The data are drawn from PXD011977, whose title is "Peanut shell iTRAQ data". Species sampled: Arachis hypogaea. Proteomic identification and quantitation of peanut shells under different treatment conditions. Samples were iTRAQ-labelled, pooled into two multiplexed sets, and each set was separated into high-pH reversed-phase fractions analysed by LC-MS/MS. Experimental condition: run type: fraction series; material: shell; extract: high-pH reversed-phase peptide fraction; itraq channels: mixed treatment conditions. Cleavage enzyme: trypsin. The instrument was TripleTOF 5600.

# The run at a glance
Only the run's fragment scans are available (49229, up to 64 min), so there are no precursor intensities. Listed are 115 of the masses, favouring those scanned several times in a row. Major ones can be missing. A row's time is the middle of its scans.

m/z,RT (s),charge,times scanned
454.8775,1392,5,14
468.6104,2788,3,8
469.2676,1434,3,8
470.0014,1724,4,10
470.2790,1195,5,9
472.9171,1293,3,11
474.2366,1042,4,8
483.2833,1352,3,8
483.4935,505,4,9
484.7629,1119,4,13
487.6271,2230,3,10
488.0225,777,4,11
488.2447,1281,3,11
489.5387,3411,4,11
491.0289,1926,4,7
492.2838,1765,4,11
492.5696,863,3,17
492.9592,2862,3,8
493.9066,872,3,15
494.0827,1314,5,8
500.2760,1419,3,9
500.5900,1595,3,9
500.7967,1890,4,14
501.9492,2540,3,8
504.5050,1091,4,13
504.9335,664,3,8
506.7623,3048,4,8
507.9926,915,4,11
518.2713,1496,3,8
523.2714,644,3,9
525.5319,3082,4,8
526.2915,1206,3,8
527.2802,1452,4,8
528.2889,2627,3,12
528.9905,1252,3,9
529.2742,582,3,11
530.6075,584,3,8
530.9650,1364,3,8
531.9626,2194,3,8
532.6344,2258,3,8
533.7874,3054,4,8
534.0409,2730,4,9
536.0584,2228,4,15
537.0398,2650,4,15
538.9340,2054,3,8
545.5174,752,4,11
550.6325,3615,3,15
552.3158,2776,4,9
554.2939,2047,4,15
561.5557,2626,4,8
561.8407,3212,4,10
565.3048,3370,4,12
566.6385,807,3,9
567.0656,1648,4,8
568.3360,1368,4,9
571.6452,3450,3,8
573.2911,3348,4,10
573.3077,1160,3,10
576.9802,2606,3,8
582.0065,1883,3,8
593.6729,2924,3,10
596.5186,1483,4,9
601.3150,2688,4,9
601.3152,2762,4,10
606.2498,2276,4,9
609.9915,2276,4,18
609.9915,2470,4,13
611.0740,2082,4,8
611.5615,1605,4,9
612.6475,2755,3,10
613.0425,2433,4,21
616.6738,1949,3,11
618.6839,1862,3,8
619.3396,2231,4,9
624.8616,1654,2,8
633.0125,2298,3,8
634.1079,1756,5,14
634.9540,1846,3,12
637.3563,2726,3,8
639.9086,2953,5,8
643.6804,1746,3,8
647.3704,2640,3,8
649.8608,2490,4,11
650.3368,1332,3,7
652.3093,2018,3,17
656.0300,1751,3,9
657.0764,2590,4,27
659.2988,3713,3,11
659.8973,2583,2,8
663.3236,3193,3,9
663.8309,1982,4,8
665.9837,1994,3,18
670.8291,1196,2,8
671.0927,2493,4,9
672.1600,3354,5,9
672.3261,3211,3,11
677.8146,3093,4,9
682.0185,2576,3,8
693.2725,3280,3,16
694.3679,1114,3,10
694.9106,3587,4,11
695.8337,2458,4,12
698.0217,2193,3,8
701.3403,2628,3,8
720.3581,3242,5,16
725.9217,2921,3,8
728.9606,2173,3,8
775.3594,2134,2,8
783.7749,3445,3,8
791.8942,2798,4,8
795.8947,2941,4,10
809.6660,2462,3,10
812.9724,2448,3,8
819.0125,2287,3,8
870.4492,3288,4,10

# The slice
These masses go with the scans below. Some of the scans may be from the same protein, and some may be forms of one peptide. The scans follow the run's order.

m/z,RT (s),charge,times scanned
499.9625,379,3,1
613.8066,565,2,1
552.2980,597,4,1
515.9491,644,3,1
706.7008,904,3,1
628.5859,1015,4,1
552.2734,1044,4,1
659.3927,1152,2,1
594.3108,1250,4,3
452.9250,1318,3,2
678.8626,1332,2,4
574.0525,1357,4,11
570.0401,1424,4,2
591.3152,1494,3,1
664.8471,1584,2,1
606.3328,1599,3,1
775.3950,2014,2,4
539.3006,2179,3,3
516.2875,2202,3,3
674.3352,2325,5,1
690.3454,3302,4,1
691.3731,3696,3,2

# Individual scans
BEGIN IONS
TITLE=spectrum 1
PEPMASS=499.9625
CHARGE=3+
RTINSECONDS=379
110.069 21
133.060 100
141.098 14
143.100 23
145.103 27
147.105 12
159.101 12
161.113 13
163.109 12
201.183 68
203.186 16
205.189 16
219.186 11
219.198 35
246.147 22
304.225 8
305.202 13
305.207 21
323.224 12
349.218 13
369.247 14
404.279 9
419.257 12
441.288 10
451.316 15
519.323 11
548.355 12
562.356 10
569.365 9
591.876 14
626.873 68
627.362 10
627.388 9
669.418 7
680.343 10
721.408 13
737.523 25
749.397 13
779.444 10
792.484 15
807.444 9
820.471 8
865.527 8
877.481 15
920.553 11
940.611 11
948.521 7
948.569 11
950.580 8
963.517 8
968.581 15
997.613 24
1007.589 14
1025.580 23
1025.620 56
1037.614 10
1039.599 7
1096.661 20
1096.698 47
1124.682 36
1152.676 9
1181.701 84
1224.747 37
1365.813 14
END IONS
Matched peaks: 133.060 y1+, 246.147 y2+, 737.523 b1+, 369.247 b1++, 441.288 b3++, 968.581 b4+, 1025.620 b5+, 1124.682 b6+, 1181.701 b7+, 626.873 b8++, 1365.813 b9+, 404.279 b2-NH3++, 950.580 b4-H2O+, 1007.589 b5-H2O+, 940.611 a4+, 997.613 a5+, 1096.698 a6+, 305.207 tag ion
Peptide: [+304.2054]-K[+304.2054]SGSGVGALN
Estimated probability: 99%
Source protein: 6-phosphogluconate dehydrogenase, decarboxylating (Ahy_A04g020728, A0A445DIG0)

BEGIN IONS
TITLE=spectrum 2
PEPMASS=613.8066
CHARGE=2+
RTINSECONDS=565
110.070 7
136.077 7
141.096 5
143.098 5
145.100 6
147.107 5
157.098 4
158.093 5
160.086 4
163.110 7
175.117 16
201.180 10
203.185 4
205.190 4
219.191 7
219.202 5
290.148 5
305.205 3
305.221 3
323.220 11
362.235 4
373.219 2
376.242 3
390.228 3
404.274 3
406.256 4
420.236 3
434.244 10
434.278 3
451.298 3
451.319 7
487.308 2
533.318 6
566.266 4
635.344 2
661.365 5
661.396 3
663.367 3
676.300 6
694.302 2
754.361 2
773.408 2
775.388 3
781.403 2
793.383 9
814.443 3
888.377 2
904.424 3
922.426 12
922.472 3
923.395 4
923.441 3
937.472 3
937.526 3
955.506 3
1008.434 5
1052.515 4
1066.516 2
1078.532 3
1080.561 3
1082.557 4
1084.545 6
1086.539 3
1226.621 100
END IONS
Matched peaks: 175.117 y1+, 290.148 y2+, 566.266 y4+, 694.302 y5+, 793.383 y6+, 434.244 b1+, 533.318 b2+, 661.396 b3+, 937.472 b5+, 1052.515 b6+, 158.093 y1-NH3+, 676.300 y5-H2O+, 775.388 y6-H2O+, 406.256 a1+, 1226.621 precursor+, 305.205 tag ion
Peptide: [+304.2054]-EVQFEDR
Estimated probability: 99%
Source protein: Ras-related protein Rab7 (Ahy_B03g068119, M1FT17)

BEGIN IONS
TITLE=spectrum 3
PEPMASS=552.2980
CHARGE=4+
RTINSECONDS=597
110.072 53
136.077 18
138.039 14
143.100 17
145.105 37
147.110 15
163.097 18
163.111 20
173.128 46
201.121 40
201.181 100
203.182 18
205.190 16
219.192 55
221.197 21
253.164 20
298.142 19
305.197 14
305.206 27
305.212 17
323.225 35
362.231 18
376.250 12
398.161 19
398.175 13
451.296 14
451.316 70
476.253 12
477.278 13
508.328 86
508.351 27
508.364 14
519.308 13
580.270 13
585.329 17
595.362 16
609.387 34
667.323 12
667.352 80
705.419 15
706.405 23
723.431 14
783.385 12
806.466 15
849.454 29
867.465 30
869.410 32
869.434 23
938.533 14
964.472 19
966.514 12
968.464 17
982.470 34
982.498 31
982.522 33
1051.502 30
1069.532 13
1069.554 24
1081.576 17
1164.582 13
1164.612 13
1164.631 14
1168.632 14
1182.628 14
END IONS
Matched peaks: 451.316 y1+, 508.351 y2+, 609.387 y3+, 305.197 y3++, 723.431 y4+, 362.231 y4++, 201.121 b2+, 585.329 b5+, 867.465 b8+, 982.498 b9+, 1081.576 b10+, 1182.628 b11+, 705.419 y4-H2O+, 706.405 y4-NH3+, 806.466 y5-H2O+, 298.142 b3-H2O+, 849.454 b8-H2O+, 964.472 b9-H2O+, 1164.612 b11-H2O+, 869.434 b17-H2O++, 173.128 a2+, 398.161 int(PGQD), 305.212 tag ion
Peptide: ISDIRPGQDVTVTTNTGK[+304.2054]
Estimated probability: 99%
Source protein: aconitate hydratase (Ahy_A08g039624, A0A445BWT0)

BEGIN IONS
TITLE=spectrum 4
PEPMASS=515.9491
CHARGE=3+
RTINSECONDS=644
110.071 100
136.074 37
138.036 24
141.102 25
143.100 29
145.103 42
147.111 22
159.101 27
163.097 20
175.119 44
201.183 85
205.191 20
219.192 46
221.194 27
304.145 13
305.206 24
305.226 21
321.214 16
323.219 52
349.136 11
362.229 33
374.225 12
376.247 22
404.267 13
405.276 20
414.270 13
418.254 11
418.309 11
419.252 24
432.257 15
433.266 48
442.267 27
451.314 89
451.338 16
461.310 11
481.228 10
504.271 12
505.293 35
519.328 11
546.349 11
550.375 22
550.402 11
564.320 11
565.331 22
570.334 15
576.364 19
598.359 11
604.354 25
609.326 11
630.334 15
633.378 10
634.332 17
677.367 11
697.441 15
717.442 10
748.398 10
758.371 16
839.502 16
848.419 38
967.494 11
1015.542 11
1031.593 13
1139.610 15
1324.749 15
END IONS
Matched peaks: 175.119 y1+, 374.225 y3+, 630.334 y5+, 758.371 y6+, 376.247 b1+, 505.293 b2+, 604.354 b3+, 717.442 b4+, 576.364 a3+
Peptide: [+304.2054]-AEVLAQQQAQR
Estimated probability: 90%
Other contenders: [+304.2054]-GAHYDFVK[+304.2054] via the M+1 peak [5%]
Another sequence also explains some of the peaks.
Source protein: HECT-type E3 ubiquitin transferase (Ahy_B07g086471, A0A444Y9S2)

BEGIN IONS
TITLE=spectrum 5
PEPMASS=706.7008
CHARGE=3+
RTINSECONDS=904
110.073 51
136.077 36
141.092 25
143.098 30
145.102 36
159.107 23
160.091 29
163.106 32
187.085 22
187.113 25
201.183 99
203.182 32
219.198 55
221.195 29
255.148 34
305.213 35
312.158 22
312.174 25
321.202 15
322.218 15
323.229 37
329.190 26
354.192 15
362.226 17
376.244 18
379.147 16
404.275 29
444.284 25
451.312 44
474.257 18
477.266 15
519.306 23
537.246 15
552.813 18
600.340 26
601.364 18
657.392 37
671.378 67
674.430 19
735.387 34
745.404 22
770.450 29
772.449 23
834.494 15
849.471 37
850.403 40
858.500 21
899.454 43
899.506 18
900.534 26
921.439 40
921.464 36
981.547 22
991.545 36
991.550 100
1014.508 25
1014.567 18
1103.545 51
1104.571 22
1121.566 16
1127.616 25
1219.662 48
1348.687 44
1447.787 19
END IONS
Matched peaks: 329.190 y3+, 600.340 y6+, 671.378 y7+, 770.450 y8+, 899.506 y9+, 1014.508 y10+, 1127.616 y11+, 674.430 b3+, 991.545 b6+, 552.813 b7++, 1219.662 b8+, 1348.687 b9+, 1447.787 b10+, 255.148 y2-NH3+, 312.174 y3-NH3+, 657.392 b3-NH3+, 858.500 b5-H2O+, 305.213 tag ion
Peptide: [+304.2054]-RVNTTDLN[+0.9840]EVASAIGPR
Estimated probability: 99%
Source protein: Cystathionine beta-lyase, chloroplastic (Ahy_A06g026877, A0A445CM19)

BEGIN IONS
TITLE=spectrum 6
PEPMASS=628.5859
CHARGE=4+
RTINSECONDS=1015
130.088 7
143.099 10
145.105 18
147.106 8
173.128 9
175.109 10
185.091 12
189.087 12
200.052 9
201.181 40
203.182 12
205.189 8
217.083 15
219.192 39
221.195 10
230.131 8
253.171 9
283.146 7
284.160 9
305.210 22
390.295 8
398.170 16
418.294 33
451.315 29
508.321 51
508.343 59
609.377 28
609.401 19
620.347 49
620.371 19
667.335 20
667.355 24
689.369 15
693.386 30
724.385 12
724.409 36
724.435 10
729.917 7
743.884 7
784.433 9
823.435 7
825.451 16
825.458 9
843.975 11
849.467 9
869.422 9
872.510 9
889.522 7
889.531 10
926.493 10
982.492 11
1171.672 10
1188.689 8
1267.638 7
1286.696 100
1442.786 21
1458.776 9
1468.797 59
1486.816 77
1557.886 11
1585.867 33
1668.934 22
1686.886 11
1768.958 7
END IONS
Compared with scan 3, this peptide measures about 305.15 Da heavier. Recurring here: scan 3's y1+, y2+ and y3+.
Matched peaks: 451.315 y1+, 508.343 y2+, 609.377 y3+, 724.409 y4+, 825.458 y5+, 926.493 y6+, 1468.797 y11+, 418.294 b1+, 620.347 b3+, 889.531 b5+, 1171.672 b8+, 1286.696 b9+, 693.386 b10++, 1486.816 b11+, 743.884 b11++, 1585.867 b12+, 1686.886 b13+, 843.975 b13++, 872.510 b5-NH3+, 784.433 b12-H2O++, 1668.934 b13-H2O+, 390.295 a1+, 1557.886 a12+, 189.087 int(TN[+0.9840]-CO), 217.083 int(TN[+0.9840]), 398.170 int(PGQD), 305.210 tag ion
Peptide: [+304.2054]-ISDIRPGQDVTVTTN[+0.9840]TGK[+304.2054]
Estimated probability: 99%
Source protein: aconitate hydratase (Ahy_A08g039624, A0A445BWT0)

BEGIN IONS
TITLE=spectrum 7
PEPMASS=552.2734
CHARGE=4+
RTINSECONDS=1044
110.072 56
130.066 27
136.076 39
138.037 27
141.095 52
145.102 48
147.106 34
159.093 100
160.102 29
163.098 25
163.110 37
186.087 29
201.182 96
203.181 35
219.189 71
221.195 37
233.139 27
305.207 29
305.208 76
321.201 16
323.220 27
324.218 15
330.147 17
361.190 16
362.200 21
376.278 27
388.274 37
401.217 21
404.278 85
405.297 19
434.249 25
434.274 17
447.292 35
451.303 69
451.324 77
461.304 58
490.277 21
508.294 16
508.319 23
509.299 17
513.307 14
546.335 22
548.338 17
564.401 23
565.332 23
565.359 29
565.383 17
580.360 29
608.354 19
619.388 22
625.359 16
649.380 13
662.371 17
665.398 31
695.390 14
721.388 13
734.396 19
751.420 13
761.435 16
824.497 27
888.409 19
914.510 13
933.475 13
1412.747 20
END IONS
Matched peaks: 451.324 y1+, 565.359 y2+, 751.420 y3+, 404.278 b1+, 461.304 b2+, 608.354 b3+, 665.398 b4+, 548.338 y2-NH3+, 734.396 b5-H2O+, 376.278 a1+, 580.360 a3+, 186.087 int(GGA), 159.093 Imm-W, 305.208 tag ion
Peptide: [+304.2054]-VGFGSSGGADSDNWNK[+304.2054]
Estimated probability: 90%
Source protein: Magnesium transporter (Ahy_A03g016453, A0A445E3B7)

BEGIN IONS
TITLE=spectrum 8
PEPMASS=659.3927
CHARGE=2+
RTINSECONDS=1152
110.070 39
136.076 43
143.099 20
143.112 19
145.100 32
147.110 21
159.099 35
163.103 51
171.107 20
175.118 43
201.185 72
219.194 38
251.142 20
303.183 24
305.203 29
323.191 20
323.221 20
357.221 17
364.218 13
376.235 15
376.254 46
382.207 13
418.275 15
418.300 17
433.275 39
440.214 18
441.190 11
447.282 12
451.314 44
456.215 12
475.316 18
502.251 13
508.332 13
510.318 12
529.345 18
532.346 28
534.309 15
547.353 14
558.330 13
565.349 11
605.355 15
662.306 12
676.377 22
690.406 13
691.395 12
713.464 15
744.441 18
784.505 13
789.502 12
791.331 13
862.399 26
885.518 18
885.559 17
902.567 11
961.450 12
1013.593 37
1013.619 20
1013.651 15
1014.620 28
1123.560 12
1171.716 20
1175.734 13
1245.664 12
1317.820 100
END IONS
Matched peaks: 175.118 y1+, 303.183 y2+, 529.345 y4+, 713.464 y6+, 784.505 y7+, 885.559 y8+, 433.275 b1+, 534.309 b2+, 605.355 b3+, 676.377 b4+, 789.502 b5+, 902.567 b6+, 885.518 b6-NH3+, 1317.820 precursor+
Peptide: [+304.2054]-QTAALLLQR
Estimated probability: 99%
Source protein: Diphosphomevalonate decarboxylase (DS421_19g670930, A0A6B9VGZ8)

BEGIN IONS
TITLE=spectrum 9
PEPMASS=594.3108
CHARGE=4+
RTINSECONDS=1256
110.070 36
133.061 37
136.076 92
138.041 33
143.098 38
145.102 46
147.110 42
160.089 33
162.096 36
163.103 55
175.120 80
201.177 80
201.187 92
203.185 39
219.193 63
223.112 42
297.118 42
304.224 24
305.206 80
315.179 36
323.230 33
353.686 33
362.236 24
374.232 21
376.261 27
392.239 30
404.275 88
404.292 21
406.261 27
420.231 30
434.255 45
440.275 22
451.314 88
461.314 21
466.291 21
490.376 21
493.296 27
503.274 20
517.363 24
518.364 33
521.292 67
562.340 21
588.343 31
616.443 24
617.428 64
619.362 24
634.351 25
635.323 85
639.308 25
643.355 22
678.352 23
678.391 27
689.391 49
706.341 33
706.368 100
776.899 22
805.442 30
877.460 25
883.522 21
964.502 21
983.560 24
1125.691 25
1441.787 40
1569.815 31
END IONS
Matched peaks: 175.120 y1+, 304.224 y2++, 883.522 y4+, 1125.691 y6+, 1441.787 y9+, 1569.815 y10+, 392.239 b1+, 521.292 b2+, 635.323 b3+, 706.368 b4+, 805.442 b5+, 776.899 y10-NH3++, 503.274 b2-H2O+, 493.296 a2+
Peptide: [+304.2054]-SENAVQANMELEFK[+304.2054]R
Estimated probability: 99%
Source protein: aconitate hydratase (Ahy_A08g039624, A0A445BWT0)

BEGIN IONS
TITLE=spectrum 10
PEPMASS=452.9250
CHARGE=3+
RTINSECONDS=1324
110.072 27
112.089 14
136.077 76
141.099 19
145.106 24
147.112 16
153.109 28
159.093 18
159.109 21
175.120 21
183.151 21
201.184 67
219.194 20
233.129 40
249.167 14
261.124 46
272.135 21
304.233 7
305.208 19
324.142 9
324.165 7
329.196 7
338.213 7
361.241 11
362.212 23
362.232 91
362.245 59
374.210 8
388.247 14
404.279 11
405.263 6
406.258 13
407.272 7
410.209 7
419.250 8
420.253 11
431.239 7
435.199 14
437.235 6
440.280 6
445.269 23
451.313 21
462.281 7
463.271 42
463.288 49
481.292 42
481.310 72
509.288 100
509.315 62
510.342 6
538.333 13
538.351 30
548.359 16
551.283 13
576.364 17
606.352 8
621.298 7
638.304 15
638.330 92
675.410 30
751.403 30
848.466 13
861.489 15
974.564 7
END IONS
Matched peaks: 175.120 y1+, 551.283 y4+, 638.330 y5+, 751.403 y6+, 848.466 y7+, 362.232 b1+, 509.315 b2+, 606.352 b3+, 272.135 y2-NH3+, 435.199 y3-NH3+, 621.298 y5-NH3+, 481.310 a2+, 112.089 Imm-R-NH3, 136.077 Imm-Y, 305.208 tag ion
Peptide: [+304.2054]-GFPISVYNR
Estimated probability: 99%
Source protein: 6-phosphogluconate dehydrogenase, decarboxylating (Ahy_A04g020728, A0A445DIG0)
Further peaks fit a co-eluting peptide: [+304.2054]-TGLPYIWHSK[+304.2054]/4 at m/z 453.26, with 451.313 y1+, 463.288 b2+, 538.351 y2+, 576.364 b3+, 675.410 y3+, 861.489 y4+, 974.564 y5+

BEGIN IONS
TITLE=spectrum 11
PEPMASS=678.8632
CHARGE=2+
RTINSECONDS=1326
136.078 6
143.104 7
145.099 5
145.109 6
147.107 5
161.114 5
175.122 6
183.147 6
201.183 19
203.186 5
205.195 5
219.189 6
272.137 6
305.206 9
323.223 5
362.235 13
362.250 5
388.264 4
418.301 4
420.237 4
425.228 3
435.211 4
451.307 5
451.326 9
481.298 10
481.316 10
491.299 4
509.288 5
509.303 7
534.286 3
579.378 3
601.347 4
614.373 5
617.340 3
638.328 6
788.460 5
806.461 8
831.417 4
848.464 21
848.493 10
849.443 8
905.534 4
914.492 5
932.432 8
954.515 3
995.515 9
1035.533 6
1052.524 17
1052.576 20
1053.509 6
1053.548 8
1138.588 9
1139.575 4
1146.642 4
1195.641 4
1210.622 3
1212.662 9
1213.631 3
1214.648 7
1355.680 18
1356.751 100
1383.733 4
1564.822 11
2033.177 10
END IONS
Same neutral mass as scan 10, in a different charge state and at about the same time. Recurring here: that scan's b1+, b2+, y1+, y5+ and y7+.
Matched peaks: 175.122 y1+, 638.328 y5+, 848.464 y7+, 995.515 y8+, 362.235 b1+, 509.303 b2+, 806.461 b5+, 905.534 b6+, 272.137 y2-NH3+, 435.211 y3-NH3+, 534.286 y4-NH3+, 831.417 y7-NH3+, 491.299 b2-H2O+, 788.460 b5-H2O+, 481.316 a2+, 1356.751 precursor+, 136.078 Imm-Y
Peptide: [+304.2054]-GFPISVYNR
Estimated probability: 99%
Source protein: 6-phosphogluconate dehydrogenase, decarboxylating (Ahy_A04g020728, A0A445DIG0)

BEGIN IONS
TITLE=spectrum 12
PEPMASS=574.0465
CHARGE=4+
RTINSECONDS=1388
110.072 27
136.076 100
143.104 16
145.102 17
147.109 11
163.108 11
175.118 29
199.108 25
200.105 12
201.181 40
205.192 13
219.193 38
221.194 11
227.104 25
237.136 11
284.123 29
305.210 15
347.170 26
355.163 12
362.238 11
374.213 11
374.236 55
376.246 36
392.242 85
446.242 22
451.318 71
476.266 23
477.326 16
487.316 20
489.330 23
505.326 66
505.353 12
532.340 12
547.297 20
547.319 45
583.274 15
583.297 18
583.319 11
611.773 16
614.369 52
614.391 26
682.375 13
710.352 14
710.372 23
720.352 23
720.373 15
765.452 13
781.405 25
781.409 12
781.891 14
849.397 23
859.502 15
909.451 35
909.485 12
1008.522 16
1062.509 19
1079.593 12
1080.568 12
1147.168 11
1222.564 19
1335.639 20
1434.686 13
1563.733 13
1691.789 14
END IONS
Matched peaks: 175.118 y1+, 347.170 y3+, 446.242 y4+, 583.297 y5+, 720.352 y6+, 849.397 y7+, 1062.509 y9+, 1222.564 y10+, 611.773 y10++, 1335.639 y11+, 1434.686 y12+, 781.891 y14++, 1691.789 y15+, 392.242 b1+, 505.326 b2+, 859.502 b6+, 487.316 b2-H2O+, 477.326 a2+, 284.123 int(PEG), 355.163 int(PEGA), 110.072 Imm-H, 305.210 tag ion
Peptide: [+304.2054]-SIPEGAVIC[+57.0215]NVEHHVGDR
Estimated probability: 99%
Source protein: BHLH domain-containing protein (Ahy_A07g037327, A0A445CIG2)
Further peaks fit a co-eluting peptide: [+304.2054]-GNAYAQVAIGTDDVYK[+304.2054]/4 at m/z 574.05, with 451.318 y1+, 547.319 b3+, 614.391 y2+, 710.372 b4+, 781.409 b5+, 909.485 b6+, 1079.593 b8+

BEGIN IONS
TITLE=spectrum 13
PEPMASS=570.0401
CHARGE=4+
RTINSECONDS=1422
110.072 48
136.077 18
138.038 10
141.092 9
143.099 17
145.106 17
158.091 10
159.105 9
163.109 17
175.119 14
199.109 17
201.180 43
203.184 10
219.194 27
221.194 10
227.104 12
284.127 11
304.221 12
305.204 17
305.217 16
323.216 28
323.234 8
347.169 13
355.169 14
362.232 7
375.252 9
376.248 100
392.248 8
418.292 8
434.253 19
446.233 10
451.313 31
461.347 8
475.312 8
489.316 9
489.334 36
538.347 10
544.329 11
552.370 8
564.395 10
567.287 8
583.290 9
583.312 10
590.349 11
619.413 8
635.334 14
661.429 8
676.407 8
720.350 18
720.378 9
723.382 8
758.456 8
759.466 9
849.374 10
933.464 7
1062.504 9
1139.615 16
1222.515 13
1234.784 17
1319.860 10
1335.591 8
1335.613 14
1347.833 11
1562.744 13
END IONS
Matched peaks: 175.119 y1+, 347.169 y3+, 446.233 y4+, 583.290 y5+, 720.350 y6+, 1062.504 y9+, 1222.515 y10+, 1335.613 y11+, 1562.744 y14+, 376.248 b1+, 489.334 b2+, 158.091 y1-NH3+, 284.127 int(PEG), 110.072 Imm-H
Peptide: [+304.2054]-AIPEGAVIC[+57.0215]NVEHHVGDR
Estimated probability: 99%
Source protein: a variant or close relative of BHLH domain-containing protein (Ahy_A07g037327, A0A445CIG2)

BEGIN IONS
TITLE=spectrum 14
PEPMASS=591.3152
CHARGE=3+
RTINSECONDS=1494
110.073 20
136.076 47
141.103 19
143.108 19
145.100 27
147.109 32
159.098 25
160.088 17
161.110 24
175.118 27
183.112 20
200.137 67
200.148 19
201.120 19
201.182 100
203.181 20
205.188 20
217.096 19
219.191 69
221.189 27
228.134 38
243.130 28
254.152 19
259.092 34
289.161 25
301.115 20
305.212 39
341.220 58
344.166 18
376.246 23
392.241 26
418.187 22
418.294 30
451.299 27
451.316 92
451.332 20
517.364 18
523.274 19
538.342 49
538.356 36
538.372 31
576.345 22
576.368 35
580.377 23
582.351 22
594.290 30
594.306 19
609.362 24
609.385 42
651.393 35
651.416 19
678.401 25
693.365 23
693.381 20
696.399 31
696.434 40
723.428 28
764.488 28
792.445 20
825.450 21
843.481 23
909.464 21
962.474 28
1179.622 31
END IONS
Matched peaks: 175.118 y1+, 289.161 y2+, 594.306 y5+, 693.365 y6+, 392.241 b1+, 576.368 b3+, 723.428 b4+, 792.445 b5-H2O+, 136.076 Imm-Y, 305.212 tag ion
Peptide: [+304.2054]-SIAFSPTAVAYANR
Estimated probability: 99%
Source protein: RNA polymerase II-associated protein (DS421_19g651050, A0A6B9V986)

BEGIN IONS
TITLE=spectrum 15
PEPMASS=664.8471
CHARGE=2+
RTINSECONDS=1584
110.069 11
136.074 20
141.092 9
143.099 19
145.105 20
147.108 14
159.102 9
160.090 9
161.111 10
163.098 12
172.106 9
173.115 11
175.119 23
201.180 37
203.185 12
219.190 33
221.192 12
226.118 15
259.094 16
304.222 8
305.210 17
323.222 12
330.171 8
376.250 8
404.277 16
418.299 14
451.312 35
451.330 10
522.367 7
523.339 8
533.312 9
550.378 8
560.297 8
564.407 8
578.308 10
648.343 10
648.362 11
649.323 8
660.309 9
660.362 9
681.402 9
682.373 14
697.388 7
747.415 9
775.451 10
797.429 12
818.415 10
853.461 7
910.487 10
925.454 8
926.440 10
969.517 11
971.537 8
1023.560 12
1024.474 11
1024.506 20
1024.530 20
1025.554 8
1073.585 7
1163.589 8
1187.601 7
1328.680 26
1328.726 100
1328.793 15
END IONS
Matched peaks: 175.119 y1+, 925.454 y7+, 404.277 b1+, 533.312 b2+, 648.343 b3+, 747.415 b4+, 910.487 b5+, 1023.560 b6+, 1328.726 precursor+, 136.074 Imm-Y, 305.210 tag ion
Peptide: [+304.2054]-VEDVYLMR
Estimated probability: 90%
Source protein: Flowering time control protein FCA (Ahy_A01g001100, A0A445EM28)

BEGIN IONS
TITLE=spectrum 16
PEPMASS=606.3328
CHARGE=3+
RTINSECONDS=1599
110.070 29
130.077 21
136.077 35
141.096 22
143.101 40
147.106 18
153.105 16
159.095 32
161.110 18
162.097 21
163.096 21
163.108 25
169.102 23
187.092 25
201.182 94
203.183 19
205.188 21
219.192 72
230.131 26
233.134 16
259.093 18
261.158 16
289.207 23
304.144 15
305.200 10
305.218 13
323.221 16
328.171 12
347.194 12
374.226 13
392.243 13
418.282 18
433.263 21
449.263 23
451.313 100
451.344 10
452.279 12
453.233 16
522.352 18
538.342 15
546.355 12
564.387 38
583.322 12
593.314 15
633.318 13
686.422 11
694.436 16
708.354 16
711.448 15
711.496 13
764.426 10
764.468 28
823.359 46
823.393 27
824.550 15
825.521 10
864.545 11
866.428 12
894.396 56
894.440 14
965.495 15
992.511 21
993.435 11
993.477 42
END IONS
Matched peaks: 451.313 y1+, 564.387 y2+, 711.448 y3+, 824.550 y4+, 392.243 b1+, 449.263 b2+, 593.314 b4+, 708.354 b5+, 823.359 b6+, 894.396 b7+, 993.477 b8+, 694.436 y3-NH3+, 546.355 y7-H2O++
Peptide: [+304.2054]-SGSGDDAVLFLK[+304.2054]
Estimated probability: 99%
Source protein: Pentatricopeptide repeat-containing protein (Ahy_Scaffold8g108422, A0A444WNX2)

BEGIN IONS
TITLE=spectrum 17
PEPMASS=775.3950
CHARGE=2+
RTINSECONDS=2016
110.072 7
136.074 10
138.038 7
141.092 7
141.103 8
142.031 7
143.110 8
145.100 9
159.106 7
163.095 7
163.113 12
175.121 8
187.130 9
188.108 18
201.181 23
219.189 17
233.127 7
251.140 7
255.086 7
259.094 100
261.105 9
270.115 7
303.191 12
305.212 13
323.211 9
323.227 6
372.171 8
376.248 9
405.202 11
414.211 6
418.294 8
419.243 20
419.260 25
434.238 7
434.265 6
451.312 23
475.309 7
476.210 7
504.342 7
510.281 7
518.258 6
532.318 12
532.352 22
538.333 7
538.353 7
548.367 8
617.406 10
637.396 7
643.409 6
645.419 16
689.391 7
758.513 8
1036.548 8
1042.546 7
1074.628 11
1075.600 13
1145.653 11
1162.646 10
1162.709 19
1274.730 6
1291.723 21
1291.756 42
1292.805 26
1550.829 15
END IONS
Matched peaks: no ion series assigned
Peptide: unknown

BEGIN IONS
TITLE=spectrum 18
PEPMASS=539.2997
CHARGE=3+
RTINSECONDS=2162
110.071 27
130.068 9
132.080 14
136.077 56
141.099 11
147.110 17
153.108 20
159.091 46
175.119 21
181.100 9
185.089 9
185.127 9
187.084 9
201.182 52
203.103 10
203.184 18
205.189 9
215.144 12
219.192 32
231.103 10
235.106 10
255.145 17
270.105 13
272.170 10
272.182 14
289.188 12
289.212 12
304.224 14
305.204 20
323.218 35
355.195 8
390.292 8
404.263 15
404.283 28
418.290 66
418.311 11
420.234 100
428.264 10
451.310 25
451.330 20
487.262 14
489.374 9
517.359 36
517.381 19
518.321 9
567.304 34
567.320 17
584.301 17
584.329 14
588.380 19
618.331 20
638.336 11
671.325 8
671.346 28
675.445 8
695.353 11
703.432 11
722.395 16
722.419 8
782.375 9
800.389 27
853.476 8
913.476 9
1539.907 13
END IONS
Matched peaks: 175.119 y1+, 272.170 y2+, 487.262 y4+, 584.329 y5+, 671.346 y6+, 800.389 y7+, 913.476 y8+, 418.290 b1+, 517.359 b2+, 703.432 b3+, 255.145 y2-NH3+, 567.304 y5-NH3+, 782.375 y7-H2O+, 390.292 a1+, 489.374 a2+, 675.445 a3+, 159.091 Imm-W
Peptide: [+304.2054]-LVWLESPTNPR
Estimated probability: 99%
Source protein: Cystathionine beta-lyase, chloroplastic (Ahy_A06g026877, A0A445CM19)

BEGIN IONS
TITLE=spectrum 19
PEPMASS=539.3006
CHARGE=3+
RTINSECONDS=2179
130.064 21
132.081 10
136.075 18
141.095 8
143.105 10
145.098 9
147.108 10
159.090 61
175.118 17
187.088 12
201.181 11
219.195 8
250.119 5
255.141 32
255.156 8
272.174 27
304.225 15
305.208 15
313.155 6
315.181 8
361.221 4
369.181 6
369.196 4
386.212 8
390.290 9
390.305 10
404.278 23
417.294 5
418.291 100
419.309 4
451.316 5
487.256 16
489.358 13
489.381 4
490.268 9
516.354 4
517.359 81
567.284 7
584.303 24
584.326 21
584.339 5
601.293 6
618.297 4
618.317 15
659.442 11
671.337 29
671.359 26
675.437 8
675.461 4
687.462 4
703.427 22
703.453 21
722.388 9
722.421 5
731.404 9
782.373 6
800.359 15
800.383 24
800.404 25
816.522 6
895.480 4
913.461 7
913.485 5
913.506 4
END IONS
The same precursor as scan 18 and at about the same time. The peaks in common include that scan's b2+, y1+, y2+, y4+, y5+, y6+, y7+ and y8+.
Matched peaks: 175.118 y1+, 272.174 y2+, 386.212 y3+, 487.256 y4+, 584.326 y5+, 671.337 y6+, 800.383 y7+, 913.485 y8+, 418.291 b1+, 517.359 b2+, 703.453 b3+, 816.522 b4+, 255.141 y2-NH3+, 369.181 y3-NH3+, 567.284 y5-NH3+, 782.373 y7-H2O+, 895.480 y8-H2O+, 390.305 a1+, 489.381 a2+, 675.461 a3+, 159.090 Imm-W, 305.208 tag ion
Peptide: [+304.2054]-LVWLESPTNPR
Estimated probability: 99%
Source protein: Cystathionine beta-lyase, chloroplastic (Ahy_A06g026877, A0A445CM19)

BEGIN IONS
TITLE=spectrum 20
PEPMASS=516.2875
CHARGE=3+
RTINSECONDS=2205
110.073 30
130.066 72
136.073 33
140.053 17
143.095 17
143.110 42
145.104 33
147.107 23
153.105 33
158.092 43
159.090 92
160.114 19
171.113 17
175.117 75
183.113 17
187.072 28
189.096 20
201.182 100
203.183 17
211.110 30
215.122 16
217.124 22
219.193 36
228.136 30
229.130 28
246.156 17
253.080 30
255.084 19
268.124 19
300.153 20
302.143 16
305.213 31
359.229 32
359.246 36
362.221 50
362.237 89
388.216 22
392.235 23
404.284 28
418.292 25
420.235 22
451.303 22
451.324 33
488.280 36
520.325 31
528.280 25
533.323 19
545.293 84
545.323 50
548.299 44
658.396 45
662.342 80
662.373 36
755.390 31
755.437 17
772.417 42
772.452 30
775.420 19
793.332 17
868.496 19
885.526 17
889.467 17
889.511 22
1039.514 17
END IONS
Matched peaks: 175.117 y1+, 246.156 y2+, 359.246 y3+, 488.280 y4+, 545.293 y5+, 658.396 y6+, 772.417 y7+, 885.526 y8+, 362.237 b1+, 548.299 b2+, 662.342 b3+, 775.420 b4+, 889.467 b5+, 158.092 y1-NH3+, 229.130 y2-NH3+, 528.280 y5-NH3+, 755.390 y7-NH3+, 868.496 y8-NH3+, 520.325 a2+, 171.113 int(LG), 187.072 int(GE), 300.153 int(LGE), 159.090 Imm-W, 305.213 tag ion
Peptide: [+304.2054]-GWNLNLGELAR
Estimated probability: 99%
Source protein: 6-phosphogluconate dehydrogenase, decarboxylating (Ahy_A04g020728, A0A445DIG0)

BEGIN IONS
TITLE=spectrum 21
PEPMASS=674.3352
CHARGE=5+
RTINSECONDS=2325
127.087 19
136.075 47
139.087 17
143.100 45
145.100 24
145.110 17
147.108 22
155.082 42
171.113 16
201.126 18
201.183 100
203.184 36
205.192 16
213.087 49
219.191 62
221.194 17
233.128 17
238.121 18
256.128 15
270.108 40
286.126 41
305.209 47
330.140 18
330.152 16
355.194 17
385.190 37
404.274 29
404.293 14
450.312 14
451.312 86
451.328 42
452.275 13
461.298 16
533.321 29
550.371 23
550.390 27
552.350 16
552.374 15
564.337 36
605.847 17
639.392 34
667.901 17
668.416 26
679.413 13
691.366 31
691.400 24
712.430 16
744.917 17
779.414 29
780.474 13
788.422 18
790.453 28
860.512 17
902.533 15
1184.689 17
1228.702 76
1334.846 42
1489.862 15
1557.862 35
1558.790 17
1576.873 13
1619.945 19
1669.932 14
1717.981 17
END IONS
Matched peaks: 451.312 y1+, 552.374 y2+, 639.392 y3+, 564.337 b5++, 1228.702 b6+, 744.917 b8++, 788.422 b9++, 605.847 b6-H2O++, 1557.862 b9-H2O+, 1558.790 b9-NH3+, 779.414 b9-H2O++, 270.108 int(GPD), 136.075 Imm-Y, 305.209 tag ion
Peptide: [+304.2054]-K[+304.2054]FGGETPYSIMFGPDIC[+57.0215]GYSTK[+304.2054]
Estimated probability: 90%
Source protein: Calreticulin (Ahy_A09g044816, A0A445BKU9)

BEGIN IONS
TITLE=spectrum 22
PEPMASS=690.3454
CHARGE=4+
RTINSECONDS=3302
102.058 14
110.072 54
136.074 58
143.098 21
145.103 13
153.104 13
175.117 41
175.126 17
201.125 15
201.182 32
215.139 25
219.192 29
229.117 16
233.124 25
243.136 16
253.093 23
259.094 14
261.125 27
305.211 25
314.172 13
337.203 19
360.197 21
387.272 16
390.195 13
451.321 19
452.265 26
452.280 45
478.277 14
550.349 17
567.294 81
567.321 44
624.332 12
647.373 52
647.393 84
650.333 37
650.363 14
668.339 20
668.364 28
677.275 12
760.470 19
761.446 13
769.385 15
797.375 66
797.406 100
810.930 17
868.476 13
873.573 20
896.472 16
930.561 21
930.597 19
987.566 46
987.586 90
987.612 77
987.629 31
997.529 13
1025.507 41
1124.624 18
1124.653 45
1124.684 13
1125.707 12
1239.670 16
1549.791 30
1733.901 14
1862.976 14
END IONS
Matched peaks: 175.117 y1+, 387.272 y3+, 550.349 y4+, 647.393 y5+, 760.470 y6+, 873.573 y7+, 930.561 y8+, 987.586 y9+, 1124.653 y10+, 1239.670 y11+, 1549.791 y13+, 810.930 y14++, 1733.901 y15+, 1862.976 y16+, 452.280 b1+, 567.321 b2+, 668.364 b3+, 797.406 b4+, 896.472 b5+, 1025.507 b6+, 650.333 b3-H2O+, 868.476 a5+, 201.125 int(EV-CO), 215.139 int(EL-CO), 229.117 int(EV), 233.124 int(PY-CO), 243.136 int(EL), 253.093 int(DH), 261.125 int(PY), 314.172 int(ELA), 360.197 int(PYV), 102.058 Imm-E, 110.072 Imm-H, 136.074 Imm-Y, 305.211 tag ion
Peptide: [+304.2054]-FDTEVELAYFDHGGILPYVIR
Estimated probability: 99%
Source protein: aconitate hydratase (Ahy_A08g039624, A0A445BWT0)

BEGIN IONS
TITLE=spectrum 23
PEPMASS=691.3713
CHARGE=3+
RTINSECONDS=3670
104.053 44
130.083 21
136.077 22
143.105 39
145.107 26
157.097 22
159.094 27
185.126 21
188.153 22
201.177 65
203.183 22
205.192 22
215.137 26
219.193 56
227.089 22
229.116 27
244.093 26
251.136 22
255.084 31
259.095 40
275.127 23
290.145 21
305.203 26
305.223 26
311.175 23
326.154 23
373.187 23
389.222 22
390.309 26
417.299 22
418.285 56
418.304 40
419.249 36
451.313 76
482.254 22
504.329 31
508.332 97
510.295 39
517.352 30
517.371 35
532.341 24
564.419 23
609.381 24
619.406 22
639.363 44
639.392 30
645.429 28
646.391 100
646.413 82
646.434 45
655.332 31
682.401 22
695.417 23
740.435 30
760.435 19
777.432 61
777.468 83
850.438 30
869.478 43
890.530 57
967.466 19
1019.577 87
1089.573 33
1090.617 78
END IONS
Matched peaks: 451.313 y1+, 508.332 y2+, 639.392 y3+, 740.435 y4+, 869.478 y5+, 418.304 b1+, 517.371 b2+, 646.413 b3+, 777.432 b4+, 890.530 b5+, 1019.577 b6+, 1090.617 b7+, 639.363 y9-H2O++, 390.309 a1+, 104.053 Imm-M
Peptide: [+304.2054]-IVEMLEALETMGK[+304.2054]
Estimated probability: 99%
Source protein: SAP domain-containing protein (Ahy_A09g044016, A0A445BJF0)

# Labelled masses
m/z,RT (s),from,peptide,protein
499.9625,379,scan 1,[+304.2054]-K[+304.2054]SGSGVGALN,"6-phosphogluconate dehydrogenase, decarboxylating (A0A445DIG0)"
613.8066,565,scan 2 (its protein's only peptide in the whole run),[+304.2054]-EVQFEDR,Ras-related protein Rab7 (M1FT17) (rests on one peptide)
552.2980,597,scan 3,ISDIRPGQDVTVTTNTGK[+304.2054],aconitate hydratase (A0A445BWT0)
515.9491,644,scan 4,[+304.2054]-AEVLAQQQAQR,HECT-type E3 ubiquitin transferase (A0A444Y9S2)
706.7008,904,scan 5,[+304.2054]-RVNTTDLN[+0.9840]EVASAIGPR,"Cystathionine beta-lyase, chloroplastic (A0A445CM19)"
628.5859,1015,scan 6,[+304.2054]-ISDIRPGQDVTVTTN[+0.9840]TGK[+304.2054],aconitate hydratase (A0A445BWT0)
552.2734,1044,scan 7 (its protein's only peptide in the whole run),[+304.2054]-VGFGSSGGADSDNWNK[+304.2054],Magnesium transporter (A0A445E3B7) (rests on one peptide)
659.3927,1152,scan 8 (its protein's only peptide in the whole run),[+304.2054]-QTAALLLQR,Diphosphomevalonate decarboxylase (A0A6B9VGZ8) (rests on one peptide)
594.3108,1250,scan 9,[+304.2054]-SENAVQANMELEFK[+304.2054]R,aconitate hydratase (A0A445BWT0)
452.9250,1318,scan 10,[+304.2054]-GFPISVYNR,"6-phosphogluconate dehydrogenase, decarboxylating (A0A445DIG0)"
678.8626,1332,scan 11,[+304.2054]-GFPISVYNR,"6-phosphogluconate dehydrogenase, decarboxylating (A0A445DIG0)"
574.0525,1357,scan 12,[+304.2054]-SIPEGAVIC[+57.0215]NVEHHVGDR,BHLH domain-containing protein (A0A445CIG2)
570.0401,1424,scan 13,[+304.2054]-AIPEGAVIC[+57.0215]NVEHHVGDR,a variant or close relative of BHLH domain-containing protein (A0A445CIG2)
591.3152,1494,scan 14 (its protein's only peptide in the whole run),[+304.2054]-SIAFSPTAVAYANR,RNA polymerase II-associated protein (A0A6B9V986) (rests on one peptide)
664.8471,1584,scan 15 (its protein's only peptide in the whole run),[+304.2054]-VEDVYLMR,Flowering time control protein FCA (A0A445EM28) (rests on one peptide)
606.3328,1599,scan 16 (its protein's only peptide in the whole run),[+304.2054]-SGSGDDAVLFLK[+304.2054],Pentatricopeptide repeat-containing protein (A0A444WNX2) (rests on one peptide)
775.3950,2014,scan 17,unassigned,-
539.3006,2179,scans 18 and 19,[+304.2054]-LVWLESPTNPR,"Cystathionine beta-lyase, chloroplastic (A0A445CM19)"
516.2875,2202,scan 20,[+304.2054]-GWNLNLGELAR,"6-phosphogluconate dehydrogenase, decarboxylating (A0A445DIG0)"
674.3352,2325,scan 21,[+304.2054]-K[+304.2054]FGGETPYSIMFGPDIC[+57.0215]GYSTK[+304.2054],Calreticulin (A0A445BKU9)
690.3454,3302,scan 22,[+304.2054]-FDTEVELAYFDHGGILPYVIR,aconitate hydratase (A0A445BWT0)
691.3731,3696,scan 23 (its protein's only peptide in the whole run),[+304.2054]-IVEMLEALETMGK[+304.2054],SAP domain-containing protein (A0A445BJF0) (rests on one peptide)

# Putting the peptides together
- Scans 1, 10, 11 and 20: 3 peptides of 6-phosphogluconate dehydrogenase, decarboxylating (Ahy_A04g020728, A0A445DIG0). These scans cover residues 30-38, 364-374 and 488-497 of its 497 residues.
- Scans 3, 6, 9 and 22: 3 peptides of aconitate hydratase (Ahy_A08g039624, A0A445BWT0). These scans cover residues 232-246, 951-968 and 976-996 of its 1001 residues.
- Scans 5, 18 and 19: 2 peptides of Cystathionine beta-lyase, chloroplastic (Ahy_A06g026877, A0A445CM19). These scans cover residues 282-298 and 301-311 of its 861 residues.
- Scans 12 and 13: 2 peptides of BHLH domain-containing protein (Ahy_A07g037327, A0A445CIG2) or of its close relatives.